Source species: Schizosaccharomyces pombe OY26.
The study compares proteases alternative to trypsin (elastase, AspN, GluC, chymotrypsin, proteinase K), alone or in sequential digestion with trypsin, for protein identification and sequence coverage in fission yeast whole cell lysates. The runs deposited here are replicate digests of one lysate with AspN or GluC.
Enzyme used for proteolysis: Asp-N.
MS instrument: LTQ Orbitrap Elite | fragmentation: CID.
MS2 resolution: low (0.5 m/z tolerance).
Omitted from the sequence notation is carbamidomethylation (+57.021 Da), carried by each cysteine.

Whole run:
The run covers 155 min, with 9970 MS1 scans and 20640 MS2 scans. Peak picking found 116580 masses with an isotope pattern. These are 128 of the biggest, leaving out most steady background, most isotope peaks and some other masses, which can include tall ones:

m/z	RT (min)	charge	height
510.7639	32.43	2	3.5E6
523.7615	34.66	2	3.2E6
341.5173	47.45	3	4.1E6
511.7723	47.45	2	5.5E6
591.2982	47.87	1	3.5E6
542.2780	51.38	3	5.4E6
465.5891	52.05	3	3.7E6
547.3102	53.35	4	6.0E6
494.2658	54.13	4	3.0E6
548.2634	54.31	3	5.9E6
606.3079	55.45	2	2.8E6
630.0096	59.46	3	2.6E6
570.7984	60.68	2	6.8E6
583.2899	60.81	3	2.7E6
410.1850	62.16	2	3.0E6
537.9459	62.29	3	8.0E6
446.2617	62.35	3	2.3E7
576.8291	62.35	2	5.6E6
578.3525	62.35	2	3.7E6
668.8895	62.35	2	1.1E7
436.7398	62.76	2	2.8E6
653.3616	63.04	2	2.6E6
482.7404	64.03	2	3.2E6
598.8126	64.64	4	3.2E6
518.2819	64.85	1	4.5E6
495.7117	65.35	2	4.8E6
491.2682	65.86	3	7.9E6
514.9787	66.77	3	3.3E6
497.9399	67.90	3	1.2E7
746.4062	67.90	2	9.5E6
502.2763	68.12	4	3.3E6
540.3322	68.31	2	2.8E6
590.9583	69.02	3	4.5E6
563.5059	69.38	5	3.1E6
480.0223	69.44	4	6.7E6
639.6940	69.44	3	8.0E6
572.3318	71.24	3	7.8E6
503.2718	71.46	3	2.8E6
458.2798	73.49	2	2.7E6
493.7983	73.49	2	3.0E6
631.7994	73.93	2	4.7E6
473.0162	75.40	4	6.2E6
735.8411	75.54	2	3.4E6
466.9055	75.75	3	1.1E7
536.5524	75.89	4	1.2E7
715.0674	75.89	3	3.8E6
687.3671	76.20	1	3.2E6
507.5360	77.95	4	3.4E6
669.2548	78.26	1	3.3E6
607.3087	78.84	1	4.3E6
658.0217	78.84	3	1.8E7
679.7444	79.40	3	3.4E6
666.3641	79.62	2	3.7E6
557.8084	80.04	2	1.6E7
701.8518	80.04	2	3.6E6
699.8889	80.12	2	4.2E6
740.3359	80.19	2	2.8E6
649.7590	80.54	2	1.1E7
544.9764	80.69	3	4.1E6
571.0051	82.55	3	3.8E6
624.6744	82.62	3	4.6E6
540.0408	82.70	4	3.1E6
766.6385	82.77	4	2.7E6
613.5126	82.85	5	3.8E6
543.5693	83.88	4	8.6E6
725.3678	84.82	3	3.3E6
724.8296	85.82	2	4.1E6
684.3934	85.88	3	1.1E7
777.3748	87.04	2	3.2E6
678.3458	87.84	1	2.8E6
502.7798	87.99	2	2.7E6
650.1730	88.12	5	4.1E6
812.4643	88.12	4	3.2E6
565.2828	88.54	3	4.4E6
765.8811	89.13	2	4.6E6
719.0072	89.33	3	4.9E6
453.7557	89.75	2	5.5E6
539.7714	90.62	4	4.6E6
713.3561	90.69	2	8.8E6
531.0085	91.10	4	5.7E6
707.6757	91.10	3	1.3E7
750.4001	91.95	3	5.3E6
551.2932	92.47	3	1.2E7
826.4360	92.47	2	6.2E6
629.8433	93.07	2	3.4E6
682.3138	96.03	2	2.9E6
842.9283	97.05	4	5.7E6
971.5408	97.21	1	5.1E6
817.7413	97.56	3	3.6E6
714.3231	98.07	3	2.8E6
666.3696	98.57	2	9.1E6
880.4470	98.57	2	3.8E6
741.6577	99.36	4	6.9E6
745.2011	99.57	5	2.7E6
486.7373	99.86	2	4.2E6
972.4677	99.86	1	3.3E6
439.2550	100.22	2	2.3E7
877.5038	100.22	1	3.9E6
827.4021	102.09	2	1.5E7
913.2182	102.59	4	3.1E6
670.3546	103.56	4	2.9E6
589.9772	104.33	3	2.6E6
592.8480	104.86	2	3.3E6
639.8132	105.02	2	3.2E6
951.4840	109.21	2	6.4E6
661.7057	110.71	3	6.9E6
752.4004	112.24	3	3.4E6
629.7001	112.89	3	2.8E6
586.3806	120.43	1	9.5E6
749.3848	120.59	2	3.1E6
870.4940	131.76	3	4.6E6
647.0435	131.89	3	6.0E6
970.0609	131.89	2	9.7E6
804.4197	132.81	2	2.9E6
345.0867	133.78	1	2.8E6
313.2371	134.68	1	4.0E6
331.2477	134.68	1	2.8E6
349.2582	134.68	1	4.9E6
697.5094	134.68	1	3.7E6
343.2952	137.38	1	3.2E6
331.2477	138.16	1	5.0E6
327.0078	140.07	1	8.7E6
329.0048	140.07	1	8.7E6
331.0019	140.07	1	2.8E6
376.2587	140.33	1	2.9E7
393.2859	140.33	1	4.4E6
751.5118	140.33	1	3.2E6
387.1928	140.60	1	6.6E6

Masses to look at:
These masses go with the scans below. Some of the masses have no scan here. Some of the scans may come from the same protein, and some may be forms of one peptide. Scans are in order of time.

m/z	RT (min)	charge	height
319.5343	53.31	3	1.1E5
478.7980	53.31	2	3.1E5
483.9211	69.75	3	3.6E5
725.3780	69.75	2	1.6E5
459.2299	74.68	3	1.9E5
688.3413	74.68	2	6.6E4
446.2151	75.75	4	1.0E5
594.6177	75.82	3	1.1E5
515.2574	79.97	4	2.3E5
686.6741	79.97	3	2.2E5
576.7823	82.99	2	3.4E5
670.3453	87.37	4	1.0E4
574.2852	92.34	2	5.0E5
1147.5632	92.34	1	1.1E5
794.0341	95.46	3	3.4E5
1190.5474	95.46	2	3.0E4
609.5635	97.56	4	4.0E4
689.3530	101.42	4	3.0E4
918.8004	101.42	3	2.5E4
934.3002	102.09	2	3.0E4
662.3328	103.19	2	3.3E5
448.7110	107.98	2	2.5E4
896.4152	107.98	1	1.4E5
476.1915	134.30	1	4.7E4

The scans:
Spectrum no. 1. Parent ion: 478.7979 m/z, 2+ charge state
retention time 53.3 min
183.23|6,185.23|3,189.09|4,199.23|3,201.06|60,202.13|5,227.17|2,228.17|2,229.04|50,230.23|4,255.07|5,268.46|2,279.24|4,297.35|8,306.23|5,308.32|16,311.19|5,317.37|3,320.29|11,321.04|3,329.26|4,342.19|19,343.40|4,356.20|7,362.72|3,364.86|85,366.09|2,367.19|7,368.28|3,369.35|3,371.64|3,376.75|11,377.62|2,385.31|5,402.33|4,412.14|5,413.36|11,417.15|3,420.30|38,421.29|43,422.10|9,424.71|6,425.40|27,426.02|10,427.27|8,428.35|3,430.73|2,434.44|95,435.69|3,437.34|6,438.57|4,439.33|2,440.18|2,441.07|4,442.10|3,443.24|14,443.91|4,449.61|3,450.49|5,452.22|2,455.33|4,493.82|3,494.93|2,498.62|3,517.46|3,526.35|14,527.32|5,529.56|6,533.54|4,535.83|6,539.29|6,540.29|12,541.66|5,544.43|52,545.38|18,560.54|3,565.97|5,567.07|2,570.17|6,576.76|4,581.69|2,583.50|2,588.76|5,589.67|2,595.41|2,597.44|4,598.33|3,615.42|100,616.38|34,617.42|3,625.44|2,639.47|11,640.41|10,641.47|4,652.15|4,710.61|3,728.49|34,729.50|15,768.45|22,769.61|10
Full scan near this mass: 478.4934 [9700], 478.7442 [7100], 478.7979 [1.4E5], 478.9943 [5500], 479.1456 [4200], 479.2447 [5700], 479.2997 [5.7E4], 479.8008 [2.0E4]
ID: DLLAARKVA [very high]
What each peak is: 615.42 -> y6+, 434.44 -> b8++, 364.86 -> y7++, 201.06 -> a2+, 544.43 -> y5+, 229.04 -> b2+, 421.29 -> y8++, 616.38 -> y6+ M+1, 728.49 -> y7+, 768.45 -> b7+, 342.19 -> b3+, 545.38 -> y5+ M+1, 308.32 -> y6++, 729.50 -> y7+ M+1, 526.35 -> y5-H2O+, 413.36 -> b4+, 640.41 -> b6+, 769.61 -> b7+ M+1, 189.09 -> y2+, 641.47 -> b6+ M+1

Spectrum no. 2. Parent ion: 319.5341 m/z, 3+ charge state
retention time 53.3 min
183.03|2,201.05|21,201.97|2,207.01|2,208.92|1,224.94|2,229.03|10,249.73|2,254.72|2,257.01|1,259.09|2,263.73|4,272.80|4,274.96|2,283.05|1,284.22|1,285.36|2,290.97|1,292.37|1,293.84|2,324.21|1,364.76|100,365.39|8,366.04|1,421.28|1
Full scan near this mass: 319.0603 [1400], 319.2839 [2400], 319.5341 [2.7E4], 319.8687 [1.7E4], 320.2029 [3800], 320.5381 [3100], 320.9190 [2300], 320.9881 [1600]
ID: DLLAARKVA [high]
What each peak is: 364.76 -> y7++, 201.05 -> a2+, 229.03 -> b2+, 272.80 -> y5++

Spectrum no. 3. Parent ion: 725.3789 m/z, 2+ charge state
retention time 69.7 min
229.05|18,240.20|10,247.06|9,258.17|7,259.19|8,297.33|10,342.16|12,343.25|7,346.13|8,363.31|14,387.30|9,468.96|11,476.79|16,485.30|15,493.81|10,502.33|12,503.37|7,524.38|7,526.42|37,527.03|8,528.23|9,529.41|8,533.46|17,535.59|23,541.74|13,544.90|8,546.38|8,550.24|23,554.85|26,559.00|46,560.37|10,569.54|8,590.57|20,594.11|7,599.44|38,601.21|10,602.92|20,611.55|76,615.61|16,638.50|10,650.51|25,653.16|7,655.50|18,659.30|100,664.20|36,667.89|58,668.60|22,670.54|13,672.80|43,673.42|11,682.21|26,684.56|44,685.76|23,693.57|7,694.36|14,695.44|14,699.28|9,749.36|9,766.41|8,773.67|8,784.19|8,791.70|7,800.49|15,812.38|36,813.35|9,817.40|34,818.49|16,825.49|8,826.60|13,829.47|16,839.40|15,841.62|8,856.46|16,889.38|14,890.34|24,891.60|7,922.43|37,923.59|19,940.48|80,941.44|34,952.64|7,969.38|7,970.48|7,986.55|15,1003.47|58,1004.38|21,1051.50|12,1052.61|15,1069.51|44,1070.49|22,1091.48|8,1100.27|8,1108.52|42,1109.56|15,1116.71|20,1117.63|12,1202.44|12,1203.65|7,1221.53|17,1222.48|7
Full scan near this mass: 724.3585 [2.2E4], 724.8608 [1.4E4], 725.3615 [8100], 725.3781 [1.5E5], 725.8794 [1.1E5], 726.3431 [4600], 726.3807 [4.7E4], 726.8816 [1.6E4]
ID: DILWRQKEQFS [very high]
What each peak is: 940.48 -> b7+, 611.55 -> y9++, 667.89 -> y10++, 1069.51 -> b8+, 672.80 -> b10++, 1108.52 -> y8+, 599.44 -> b9++, 922.43 -> y7+, 812.38 -> b6+, 941.44 -> b7+ M+1, 554.85 -> y8++, 1070.49 -> b8+ M+1, 923.59 -> y7+ M+1, 229.05 -> b2+, 1221.53 -> y9+, 1052.61 -> b8-NH3+, 1109.56 -> y8+ M+1, 342.16 -> b3+, 1051.50 -> b8-H2O+, 528.23 -> b4+, 813.35 -> b6+ M+1, 766.41 -> y6+, 1091.48 -> y8-NH3+, 1222.48 -> y9+ M+1

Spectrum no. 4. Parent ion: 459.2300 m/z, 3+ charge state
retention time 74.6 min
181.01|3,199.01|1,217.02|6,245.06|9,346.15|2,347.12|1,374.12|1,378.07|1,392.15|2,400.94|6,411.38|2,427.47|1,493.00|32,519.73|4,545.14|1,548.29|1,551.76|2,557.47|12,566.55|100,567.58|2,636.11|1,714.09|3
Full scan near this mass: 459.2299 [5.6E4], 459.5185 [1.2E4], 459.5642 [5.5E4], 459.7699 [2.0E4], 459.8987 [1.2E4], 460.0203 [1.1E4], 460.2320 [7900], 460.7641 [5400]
ID: DEFALPRREWG [very high]
What each peak is: 566.55 -> y9++, 493.00 -> y8++, 557.47 -> y9-H2O++, 245.06 -> b2+, 217.02 -> a2+, 400.94 -> y6++

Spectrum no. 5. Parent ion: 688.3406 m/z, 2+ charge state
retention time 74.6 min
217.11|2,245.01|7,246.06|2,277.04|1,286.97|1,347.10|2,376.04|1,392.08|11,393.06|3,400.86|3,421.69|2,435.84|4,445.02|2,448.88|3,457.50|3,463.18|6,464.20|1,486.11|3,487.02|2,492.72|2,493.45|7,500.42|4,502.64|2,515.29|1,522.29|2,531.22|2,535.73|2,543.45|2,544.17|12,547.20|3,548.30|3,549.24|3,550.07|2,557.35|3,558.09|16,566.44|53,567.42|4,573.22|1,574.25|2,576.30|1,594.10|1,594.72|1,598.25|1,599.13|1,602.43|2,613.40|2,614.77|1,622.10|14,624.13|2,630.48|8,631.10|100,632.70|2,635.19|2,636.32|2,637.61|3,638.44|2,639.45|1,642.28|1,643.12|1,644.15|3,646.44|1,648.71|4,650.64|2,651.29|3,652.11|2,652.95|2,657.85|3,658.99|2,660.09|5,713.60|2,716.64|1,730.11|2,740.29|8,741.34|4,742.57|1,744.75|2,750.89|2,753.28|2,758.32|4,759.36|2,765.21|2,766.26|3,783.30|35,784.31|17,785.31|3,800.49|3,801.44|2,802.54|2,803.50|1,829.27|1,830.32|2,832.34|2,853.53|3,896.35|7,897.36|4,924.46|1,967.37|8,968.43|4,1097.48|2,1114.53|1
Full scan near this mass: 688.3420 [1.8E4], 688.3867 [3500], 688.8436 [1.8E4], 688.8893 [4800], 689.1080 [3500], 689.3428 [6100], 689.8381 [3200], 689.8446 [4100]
ID: DEFALPRREWG [very high]
What each peak is: 631.10 -> y10++, 566.44 -> y9++, 783.30 -> y6-NH3+, 784.31 -> y6-NH3+ M+1, 558.09 -> b5-H2O+ or b9++, 622.10 -> y10-H2O++, 392.08 -> b3+, 967.37 -> b8-H2O+ or y8-NH3+, 245.01 -> b2+, 896.35 -> y7-NH3+, 463.18 -> b4+, 897.36 -> y7-NH3+ M+1, 547.20 -> y4+, 800.49 -> y6+, 393.06 -> b3+ M+1, 1097.48 -> b9-NH3+, 464.20 -> b4+ M+1

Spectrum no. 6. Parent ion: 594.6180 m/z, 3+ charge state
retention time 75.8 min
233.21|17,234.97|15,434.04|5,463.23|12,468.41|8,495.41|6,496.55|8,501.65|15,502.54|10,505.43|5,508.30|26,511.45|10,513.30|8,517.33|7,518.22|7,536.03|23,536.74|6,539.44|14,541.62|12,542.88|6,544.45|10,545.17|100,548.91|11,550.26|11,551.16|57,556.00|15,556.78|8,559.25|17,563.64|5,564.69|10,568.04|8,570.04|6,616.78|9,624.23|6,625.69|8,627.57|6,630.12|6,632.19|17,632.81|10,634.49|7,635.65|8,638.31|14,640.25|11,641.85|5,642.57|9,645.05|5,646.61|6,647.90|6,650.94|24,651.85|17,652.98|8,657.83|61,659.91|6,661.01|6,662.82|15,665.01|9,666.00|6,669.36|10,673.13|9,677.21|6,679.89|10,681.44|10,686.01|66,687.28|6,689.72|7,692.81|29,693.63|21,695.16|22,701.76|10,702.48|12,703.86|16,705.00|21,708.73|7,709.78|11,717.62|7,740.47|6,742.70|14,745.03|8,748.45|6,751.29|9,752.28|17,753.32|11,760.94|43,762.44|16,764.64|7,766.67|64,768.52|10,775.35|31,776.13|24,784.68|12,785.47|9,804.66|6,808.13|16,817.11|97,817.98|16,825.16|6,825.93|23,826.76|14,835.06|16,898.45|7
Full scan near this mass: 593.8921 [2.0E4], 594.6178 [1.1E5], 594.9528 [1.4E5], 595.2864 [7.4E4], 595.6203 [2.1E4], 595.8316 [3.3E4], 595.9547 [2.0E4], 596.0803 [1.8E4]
ID: DFLHTFHHEHTFTI [very high]
What each peak is: 817.11 -> b13-H2O++, 766.67 -> b12-H2O++, 551.16 -> b13+++, 775.35 -> b12++, 825.93 -> b13++, 233.21 -> y2+, 703.86 -> y11++, 511.45 -> y8++, 701.76 -> b11++, 513.30 -> b4+, 898.45 -> b7+

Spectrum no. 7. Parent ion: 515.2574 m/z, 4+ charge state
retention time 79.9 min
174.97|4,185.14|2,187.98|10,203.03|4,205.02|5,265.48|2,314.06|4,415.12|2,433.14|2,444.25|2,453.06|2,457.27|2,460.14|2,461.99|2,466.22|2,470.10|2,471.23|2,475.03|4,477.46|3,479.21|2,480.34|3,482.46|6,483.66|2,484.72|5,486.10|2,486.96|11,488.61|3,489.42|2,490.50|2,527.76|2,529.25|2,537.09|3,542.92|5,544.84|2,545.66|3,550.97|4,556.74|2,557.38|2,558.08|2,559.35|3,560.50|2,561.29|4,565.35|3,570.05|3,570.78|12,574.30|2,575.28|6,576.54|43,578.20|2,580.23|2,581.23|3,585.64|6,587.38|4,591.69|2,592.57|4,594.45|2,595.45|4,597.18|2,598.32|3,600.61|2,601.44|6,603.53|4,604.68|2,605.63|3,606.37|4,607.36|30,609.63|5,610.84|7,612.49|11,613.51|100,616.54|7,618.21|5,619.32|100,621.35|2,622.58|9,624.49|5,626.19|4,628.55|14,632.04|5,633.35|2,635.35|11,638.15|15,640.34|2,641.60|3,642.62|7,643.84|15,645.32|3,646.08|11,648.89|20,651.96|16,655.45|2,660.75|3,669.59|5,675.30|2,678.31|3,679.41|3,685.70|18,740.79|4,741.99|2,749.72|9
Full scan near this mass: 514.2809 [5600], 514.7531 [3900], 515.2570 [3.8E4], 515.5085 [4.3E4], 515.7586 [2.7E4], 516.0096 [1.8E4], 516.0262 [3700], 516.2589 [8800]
ID: DSETKQTVRYFKPSWW [very high]
What each peak is: 613.51 -> y14-H2O+++, 576.54 -> y13+++, 685.70 -> y10++, 749.72 -> y11++, 575.28 -> y4+, 205.02 -> y1+, 203.03 -> b2+, 561.29 -> b5+

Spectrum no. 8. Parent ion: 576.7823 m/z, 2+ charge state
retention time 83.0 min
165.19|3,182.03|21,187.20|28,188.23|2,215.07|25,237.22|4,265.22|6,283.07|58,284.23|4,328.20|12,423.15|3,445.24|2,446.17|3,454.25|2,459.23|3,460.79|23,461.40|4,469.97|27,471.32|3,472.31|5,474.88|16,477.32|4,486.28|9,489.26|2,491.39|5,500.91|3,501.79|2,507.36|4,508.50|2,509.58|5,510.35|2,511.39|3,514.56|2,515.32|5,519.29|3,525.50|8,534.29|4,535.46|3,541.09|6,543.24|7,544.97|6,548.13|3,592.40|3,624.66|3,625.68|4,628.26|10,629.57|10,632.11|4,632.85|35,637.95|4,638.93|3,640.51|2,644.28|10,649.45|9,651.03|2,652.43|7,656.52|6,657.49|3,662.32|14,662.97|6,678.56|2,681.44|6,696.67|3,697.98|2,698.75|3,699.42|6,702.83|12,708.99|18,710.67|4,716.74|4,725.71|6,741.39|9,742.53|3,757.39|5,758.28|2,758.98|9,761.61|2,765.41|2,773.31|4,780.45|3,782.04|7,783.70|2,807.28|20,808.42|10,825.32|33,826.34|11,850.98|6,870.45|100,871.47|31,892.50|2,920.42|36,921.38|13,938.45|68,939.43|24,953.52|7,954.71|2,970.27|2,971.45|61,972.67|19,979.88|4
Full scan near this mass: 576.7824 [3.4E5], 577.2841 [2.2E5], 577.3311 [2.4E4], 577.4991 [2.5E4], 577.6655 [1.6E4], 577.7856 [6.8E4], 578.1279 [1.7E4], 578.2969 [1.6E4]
ID: DVIYHLETY [very high]
What each peak is: 870.45 -> b7+, 938.45 -> y7+, 971.45 -> b8+, 283.07 -> y2+, 825.32 -> y6+, 871.47 -> b7+ M+1, 187.20 -> a2+, 469.97 -> y7++, 215.07 -> b2+, 939.43 -> y7+ M+1, 460.79 -> y7-H2O++, 182.03 -> y1+, 807.28 -> y6-H2O+, 662.32 -> y5+, 328.20 -> b3+, 826.34 -> y6+ M+1, 628.26 -> b5+, 644.28 -> y5-H2O+, 808.42 -> y6-H2O+ M+1, 486.28 -> b8++, 741.39 -> b6+, 953.52 -> b8-H2O+, 742.53 -> b6+ M+1, 954.71 -> b8-H2O+ M+1

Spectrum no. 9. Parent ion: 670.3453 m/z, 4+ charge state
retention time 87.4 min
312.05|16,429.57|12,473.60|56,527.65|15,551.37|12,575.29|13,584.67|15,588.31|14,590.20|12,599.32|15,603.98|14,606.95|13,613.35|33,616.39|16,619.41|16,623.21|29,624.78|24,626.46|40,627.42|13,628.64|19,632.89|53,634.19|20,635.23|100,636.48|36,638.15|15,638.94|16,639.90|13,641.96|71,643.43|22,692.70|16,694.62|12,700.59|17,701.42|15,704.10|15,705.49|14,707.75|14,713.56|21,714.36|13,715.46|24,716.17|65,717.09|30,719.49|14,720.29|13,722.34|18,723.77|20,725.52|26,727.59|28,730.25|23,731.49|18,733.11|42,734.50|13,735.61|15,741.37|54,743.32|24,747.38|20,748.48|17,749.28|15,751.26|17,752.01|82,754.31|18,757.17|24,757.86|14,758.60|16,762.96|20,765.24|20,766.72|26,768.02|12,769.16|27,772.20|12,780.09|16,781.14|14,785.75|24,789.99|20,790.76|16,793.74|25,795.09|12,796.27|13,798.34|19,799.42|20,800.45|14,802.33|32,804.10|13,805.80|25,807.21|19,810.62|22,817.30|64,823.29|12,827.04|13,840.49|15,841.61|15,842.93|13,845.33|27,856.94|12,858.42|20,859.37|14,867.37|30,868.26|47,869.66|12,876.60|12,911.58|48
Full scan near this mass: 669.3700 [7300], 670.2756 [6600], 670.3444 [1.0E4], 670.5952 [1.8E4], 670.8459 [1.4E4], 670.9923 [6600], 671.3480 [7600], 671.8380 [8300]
ID: DCLRANKSTMAWGLEARVPFLDK [very high]
What each peak is: 716.17 -> y12++, 817.30 -> y14++, 473.60 -> b8++ or y8++, 867.37 -> b15++ or y15++, 624.78 -> b11++, 730.25 -> b6+, 619.41 -> y5+

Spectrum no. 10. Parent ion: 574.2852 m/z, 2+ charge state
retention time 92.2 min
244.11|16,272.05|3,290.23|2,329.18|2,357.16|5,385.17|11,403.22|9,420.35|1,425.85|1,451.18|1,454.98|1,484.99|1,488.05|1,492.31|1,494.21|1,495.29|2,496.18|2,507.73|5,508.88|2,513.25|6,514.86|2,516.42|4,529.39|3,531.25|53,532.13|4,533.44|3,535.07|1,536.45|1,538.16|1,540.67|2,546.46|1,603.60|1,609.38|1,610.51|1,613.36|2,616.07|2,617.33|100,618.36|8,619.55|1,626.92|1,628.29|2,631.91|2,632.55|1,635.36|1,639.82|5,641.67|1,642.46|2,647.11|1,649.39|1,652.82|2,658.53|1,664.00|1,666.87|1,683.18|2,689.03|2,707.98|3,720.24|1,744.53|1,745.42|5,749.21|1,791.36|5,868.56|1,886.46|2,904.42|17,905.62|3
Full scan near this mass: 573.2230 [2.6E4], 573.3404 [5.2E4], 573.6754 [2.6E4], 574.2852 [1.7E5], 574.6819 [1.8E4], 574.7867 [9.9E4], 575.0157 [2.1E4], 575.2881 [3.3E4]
ID: DSSLQPYLPQ [very high]
What each peak is: 617.33 -> y5+, 531.25 -> b5+, 904.42 -> b8+, 244.11 -> y2+, 385.17 -> b4-H2O+, 403.22 -> b4+, 618.36 -> y5+ M+1, 513.25 -> b5-H2O+, 791.36 -> b7+, 745.42 -> y6+, 357.16 -> y3+, 532.13 -> b5+ M+1, 272.05 -> b3-H2O+, 905.62 -> b8+ M+1

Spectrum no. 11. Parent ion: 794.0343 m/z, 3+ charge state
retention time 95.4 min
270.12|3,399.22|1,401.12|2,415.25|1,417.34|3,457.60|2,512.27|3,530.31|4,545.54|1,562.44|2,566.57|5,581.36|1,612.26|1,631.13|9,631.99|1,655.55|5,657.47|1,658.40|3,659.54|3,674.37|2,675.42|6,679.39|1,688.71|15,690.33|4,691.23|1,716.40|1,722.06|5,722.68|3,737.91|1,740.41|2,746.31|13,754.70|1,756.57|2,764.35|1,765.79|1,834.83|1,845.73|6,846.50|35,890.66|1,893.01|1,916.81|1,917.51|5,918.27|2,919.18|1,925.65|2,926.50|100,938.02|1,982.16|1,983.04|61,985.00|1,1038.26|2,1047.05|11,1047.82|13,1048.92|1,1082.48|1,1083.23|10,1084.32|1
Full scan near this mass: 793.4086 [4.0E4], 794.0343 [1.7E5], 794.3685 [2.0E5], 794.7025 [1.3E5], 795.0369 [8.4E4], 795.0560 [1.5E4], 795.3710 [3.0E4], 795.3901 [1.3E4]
ID: DTAELCISDDEFALPRREWG [very high]
What each peak is: 688.71 -> y11++, 746.31 -> y12++, 1047.05 -> y17++, 631.13 -> y10++, 655.55 -> y16+++, 566.57 -> y9++, 690.33 -> b6+, 417.34 -> b4+, 270.12 -> b3-H2O+, 512.27 -> b5-H2O+, 1038.26 -> y17-H2O++, 691.23 -> b6+ M+1

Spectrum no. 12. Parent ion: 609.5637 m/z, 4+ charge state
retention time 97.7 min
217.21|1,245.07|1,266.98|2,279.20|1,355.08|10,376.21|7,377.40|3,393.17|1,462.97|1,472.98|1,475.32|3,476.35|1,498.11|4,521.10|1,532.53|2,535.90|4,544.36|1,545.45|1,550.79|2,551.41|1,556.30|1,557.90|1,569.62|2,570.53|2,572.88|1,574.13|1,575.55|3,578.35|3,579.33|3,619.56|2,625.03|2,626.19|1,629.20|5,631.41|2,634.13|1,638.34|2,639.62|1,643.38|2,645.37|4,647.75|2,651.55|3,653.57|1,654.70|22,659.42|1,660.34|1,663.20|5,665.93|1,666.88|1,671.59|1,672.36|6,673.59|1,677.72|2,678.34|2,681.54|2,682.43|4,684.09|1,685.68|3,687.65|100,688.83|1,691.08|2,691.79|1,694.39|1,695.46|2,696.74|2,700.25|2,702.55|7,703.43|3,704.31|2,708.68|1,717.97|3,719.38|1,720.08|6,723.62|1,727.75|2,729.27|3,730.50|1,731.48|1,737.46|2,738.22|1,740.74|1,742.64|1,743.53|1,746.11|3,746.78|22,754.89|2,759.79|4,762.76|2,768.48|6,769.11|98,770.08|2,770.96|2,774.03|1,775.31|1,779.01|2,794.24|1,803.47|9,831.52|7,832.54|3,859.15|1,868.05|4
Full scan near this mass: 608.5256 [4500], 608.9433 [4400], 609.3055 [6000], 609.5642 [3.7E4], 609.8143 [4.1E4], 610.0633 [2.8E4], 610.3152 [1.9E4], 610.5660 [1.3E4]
ID: DCLRANKSTMAWGLEARVPFL [very high]
What each peak is: 687.65 -> b18+++, 769.11 -> b20+++, 654.70 -> b17+++, 746.78 -> b13++, 376.21 -> y3+, 702.55 -> y6+, 831.52 -> y7+, 717.97 -> b12++, 703.43 -> y6+ M+1, 832.54 -> y7+ M+1, 475.32 -> y4+, 695.46 -> y12++

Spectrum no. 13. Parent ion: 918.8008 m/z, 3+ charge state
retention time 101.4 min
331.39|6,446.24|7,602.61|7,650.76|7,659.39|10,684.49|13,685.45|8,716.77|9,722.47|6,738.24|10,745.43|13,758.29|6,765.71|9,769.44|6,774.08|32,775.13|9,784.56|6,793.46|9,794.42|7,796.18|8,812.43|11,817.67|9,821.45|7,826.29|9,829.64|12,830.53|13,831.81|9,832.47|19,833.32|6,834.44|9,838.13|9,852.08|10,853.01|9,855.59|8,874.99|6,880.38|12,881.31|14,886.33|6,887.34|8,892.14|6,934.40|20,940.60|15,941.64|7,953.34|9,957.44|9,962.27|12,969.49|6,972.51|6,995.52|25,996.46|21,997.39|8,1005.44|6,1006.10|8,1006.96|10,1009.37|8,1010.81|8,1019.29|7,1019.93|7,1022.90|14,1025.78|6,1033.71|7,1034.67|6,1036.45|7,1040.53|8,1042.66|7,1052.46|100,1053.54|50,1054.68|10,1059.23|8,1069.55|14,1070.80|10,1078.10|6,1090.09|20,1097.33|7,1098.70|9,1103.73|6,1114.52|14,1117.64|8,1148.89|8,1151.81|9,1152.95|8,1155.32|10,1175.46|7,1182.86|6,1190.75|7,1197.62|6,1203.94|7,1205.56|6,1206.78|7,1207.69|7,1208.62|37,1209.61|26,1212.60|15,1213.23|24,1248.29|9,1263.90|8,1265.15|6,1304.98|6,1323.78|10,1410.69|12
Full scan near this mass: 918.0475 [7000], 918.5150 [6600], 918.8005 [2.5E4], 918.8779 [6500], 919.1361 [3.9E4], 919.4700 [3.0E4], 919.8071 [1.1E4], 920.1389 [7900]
Compared with scan 3, this peptide measures about 1304.64 Da heavier. Recurring here: that scan's b6+, b7+ and b8+.
ID: DILWRQKEQFSDGVGYSWIDALK [very high]
What each peak is: 1052.46 -> y9+, 1053.54 -> y9+ M+1, 1208.62 -> y11+, 774.08 -> b12++, 1209.61 -> y11+ M+1, 995.52 -> y8+, 832.47 -> y7+, 940.60 -> b7+, 1212.60 -> b20++, 1114.52 -> y19++, 1069.55 -> b8+, 684.49 -> b5+, 745.43 -> y6+, 962.27 -> b16++, 1410.69 -> y13+, 812.43 -> b6+, 1155.32 -> b19++, 852.08 -> b14++, 1323.78 -> y12+, 834.44 -> y15-H2O++, 1248.29 -> b21++, 1098.70 -> b18++, 793.46 -> b13-H2O++, 446.24 -> y4+, 941.64 -> b7+ M+1, 833.32 -> y7+ M+1, 1005.44 -> b17++, 1197.62 -> b9+

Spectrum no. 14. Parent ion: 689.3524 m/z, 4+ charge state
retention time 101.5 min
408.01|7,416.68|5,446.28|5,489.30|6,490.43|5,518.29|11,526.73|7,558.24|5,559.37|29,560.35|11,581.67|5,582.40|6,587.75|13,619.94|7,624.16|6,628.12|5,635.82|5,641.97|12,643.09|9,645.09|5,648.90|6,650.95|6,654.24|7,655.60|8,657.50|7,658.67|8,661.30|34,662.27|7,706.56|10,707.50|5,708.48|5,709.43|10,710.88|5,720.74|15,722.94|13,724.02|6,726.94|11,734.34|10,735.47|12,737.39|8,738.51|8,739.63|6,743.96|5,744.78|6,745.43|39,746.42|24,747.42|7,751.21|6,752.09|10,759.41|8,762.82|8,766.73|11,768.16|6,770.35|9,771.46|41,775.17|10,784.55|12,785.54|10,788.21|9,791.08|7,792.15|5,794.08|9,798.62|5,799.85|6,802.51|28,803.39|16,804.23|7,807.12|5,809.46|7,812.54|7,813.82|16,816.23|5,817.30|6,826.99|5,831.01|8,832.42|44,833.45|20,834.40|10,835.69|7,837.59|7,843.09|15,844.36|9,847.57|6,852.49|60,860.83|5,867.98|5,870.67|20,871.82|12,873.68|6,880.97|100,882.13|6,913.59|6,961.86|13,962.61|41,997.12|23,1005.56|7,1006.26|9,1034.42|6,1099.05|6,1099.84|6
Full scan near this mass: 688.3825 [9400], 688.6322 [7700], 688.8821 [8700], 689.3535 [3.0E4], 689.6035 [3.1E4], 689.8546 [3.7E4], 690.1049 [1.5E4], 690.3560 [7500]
The same neutral mass as scan 13, at another charge and at about the same time. The peaks in common include that scan's b6+, b16++, y4+, y6+ and y7+.
ID: DILWRQKEQFSDGVGYSWIDALK [high]
What each peak is: 832.42 -> y7+, 745.43 -> y6+, 559.37 -> y5+, 802.51 -> b13++, 833.45 -> y7+ M+1, 961.86 -> b16++, 560.35 -> y5+ M+1, 812.54 -> b6+, 446.28 -> y4+

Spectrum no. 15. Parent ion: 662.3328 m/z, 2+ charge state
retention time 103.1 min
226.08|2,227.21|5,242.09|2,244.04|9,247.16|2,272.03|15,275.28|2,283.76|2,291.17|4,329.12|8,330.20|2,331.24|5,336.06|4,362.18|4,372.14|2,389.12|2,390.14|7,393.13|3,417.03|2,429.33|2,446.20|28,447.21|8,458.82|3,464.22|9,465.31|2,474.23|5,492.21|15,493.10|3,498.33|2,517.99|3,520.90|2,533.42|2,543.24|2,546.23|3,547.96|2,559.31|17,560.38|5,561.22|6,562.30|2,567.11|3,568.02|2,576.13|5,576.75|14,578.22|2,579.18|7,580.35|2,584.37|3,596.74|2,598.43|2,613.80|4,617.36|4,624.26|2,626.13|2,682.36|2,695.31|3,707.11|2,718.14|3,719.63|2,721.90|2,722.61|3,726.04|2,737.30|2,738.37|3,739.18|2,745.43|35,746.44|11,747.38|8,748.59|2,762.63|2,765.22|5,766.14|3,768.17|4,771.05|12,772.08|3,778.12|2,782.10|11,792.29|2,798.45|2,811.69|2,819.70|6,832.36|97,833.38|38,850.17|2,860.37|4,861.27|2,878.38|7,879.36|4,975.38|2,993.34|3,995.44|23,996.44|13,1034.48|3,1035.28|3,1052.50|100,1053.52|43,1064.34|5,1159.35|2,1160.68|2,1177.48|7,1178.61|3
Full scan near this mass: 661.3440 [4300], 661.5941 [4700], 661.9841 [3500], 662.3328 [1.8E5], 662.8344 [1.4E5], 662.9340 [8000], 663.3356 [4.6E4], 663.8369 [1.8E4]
Against scan 14, the neutral mass is about 1430.73 Da lighter. Shared peaks include scan 14's y4+, y5+, y6+ and y7+.
ID: DGVGYSWIDALK [very high]
What each peak is: 1052.50 -> y9+, 832.36 -> y7+, 1053.52 -> y9+ M+1, 833.38 -> y7+ M+1, 745.43 -> y6+, 446.20 -> y4+, 995.44 -> y8+, 559.31 -> y5+, 492.21 -> b5+, 272.03 -> b3+, 576.75 -> y10++, 996.44 -> y8+ M+1, 746.44 -> y6+ M+1, 244.04 -> a3+, 464.22 -> a5+, 329.12 -> b4+, 447.21 -> y4+ M+1, 878.38 -> b8+, 579.18 -> b6+, 1177.48 -> b11+, 561.22 -> b6-H2O+, 331.24 -> y3+, 765.22 -> b7+, 1064.34 -> b10+, 474.23 -> b5-H2O+, 560.38 -> y5+ M+1, 860.37 -> b8-H2O+, 879.36 -> b8+ M+1, 1178.61 -> b11+ M+1, 493.10 -> b5+ M+1, 766.14 -> b7+ M+1, 1034.48 -> y9-H2O+, 993.34 -> b9+, 242.09 -> y2-H2O+, 737.30 -> a7+, 861.27 -> b8-H2O+ M+1, 975.38 -> b9-H2O+, 562.30 -> b6-H2O+ M+1, 580.35 -> b6+ M+1

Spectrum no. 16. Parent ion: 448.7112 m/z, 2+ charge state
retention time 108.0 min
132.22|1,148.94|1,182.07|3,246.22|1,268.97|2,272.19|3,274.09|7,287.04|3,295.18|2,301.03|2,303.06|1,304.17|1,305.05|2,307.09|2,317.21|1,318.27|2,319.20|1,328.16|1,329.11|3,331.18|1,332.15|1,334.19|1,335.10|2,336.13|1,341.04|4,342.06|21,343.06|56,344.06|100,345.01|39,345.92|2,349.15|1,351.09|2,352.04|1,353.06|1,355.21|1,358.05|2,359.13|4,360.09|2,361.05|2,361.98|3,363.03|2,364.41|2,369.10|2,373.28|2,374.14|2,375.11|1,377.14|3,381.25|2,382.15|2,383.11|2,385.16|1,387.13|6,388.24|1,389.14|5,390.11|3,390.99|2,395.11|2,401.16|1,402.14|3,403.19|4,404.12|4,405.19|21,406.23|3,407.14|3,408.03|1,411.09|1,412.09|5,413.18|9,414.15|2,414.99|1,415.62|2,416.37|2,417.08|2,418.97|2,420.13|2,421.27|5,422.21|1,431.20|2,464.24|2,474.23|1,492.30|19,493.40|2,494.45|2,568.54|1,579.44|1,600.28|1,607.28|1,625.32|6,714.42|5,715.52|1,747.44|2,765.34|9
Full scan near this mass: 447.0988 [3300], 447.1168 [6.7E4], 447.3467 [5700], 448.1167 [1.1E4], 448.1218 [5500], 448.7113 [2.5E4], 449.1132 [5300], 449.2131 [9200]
Compared with scan 15, the neutral mass is about 427.24 Da lighter. Shared peaks include scan 15's b3+, b4+, b5+ and b7+. Shifted by that mass: that scan's y6+ to 318.27 (y2+ here), y7+ to 405.19 (y3+ here), y9+ to 625.32 (y5+ here).
ID: DGVGYSWI [high]
What each peak is: 405.19 -> y3+, 492.30 -> b5+, 765.34 -> b7+, 625.32 -> y5+, 387.13 -> y3-H2O+, 272.19 -> b3+, 329.11 -> b4+, 406.23 -> y3+ M+1, 318.27 -> y2+, 493.40 -> b5+ M+1, 388.24 -> y3-H2O+ M+1

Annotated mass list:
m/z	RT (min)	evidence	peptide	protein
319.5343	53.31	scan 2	DLLAARKVA	asn1
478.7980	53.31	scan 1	DLLAARKVA	asn1
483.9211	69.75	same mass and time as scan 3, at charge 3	DILWRQKEQFS	asn1
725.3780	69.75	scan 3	DILWRQKEQFS	asn1
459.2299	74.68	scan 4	DEFALPRREWG	asn1
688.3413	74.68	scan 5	DEFALPRREWG	asn1
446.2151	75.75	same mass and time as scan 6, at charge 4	DFLHTFHHEHTFTI	asn1
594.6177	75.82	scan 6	DFLHTFHHEHTFTI	asn1
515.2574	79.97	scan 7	DSETKQTVRYFKPSWW	asn1
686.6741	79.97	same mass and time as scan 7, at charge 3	DSETKQTVRYFKPSWW	asn1
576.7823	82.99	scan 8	DVIYHLETY	asn1
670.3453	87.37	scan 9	DCLRANKSTMAWGLEARVPFLDK	asn1
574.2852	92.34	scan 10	DSSLQPYLPQ	asn1
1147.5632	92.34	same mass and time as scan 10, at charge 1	DSSLQPYLPQ	asn1
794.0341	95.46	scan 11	DTAELCISDDEFALPRREWG	asn1
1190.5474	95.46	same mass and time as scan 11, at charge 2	DTAELCISDDEFALPRREWG	asn1
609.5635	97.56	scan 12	DCLRANKSTMAWGLEARVPFL	asn1
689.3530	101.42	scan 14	DILWRQKEQFSDGVGYSWIDALK	asn1
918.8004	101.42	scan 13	DILWRQKEQFSDGVGYSWIDALK	asn1
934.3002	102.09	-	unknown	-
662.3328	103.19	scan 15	DGVGYSWIDALK	asn1
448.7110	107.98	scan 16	DGVGYSWI	asn1
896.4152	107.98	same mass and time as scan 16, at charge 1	DGVGYSWI	asn1
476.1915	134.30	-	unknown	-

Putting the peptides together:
- Scans 1, 2, 3, 4, 5, 6, 7, 8, 9, 10, 11, 12, 13, 14, 15 and 16: 13 peptides of Probable asparagine synthetase [glutamine-hydrolyzing] (asn1, P78753). These scans cover residues 184-199, 287-309, 318-326, 392-414 and 449-501 of its 557 residues.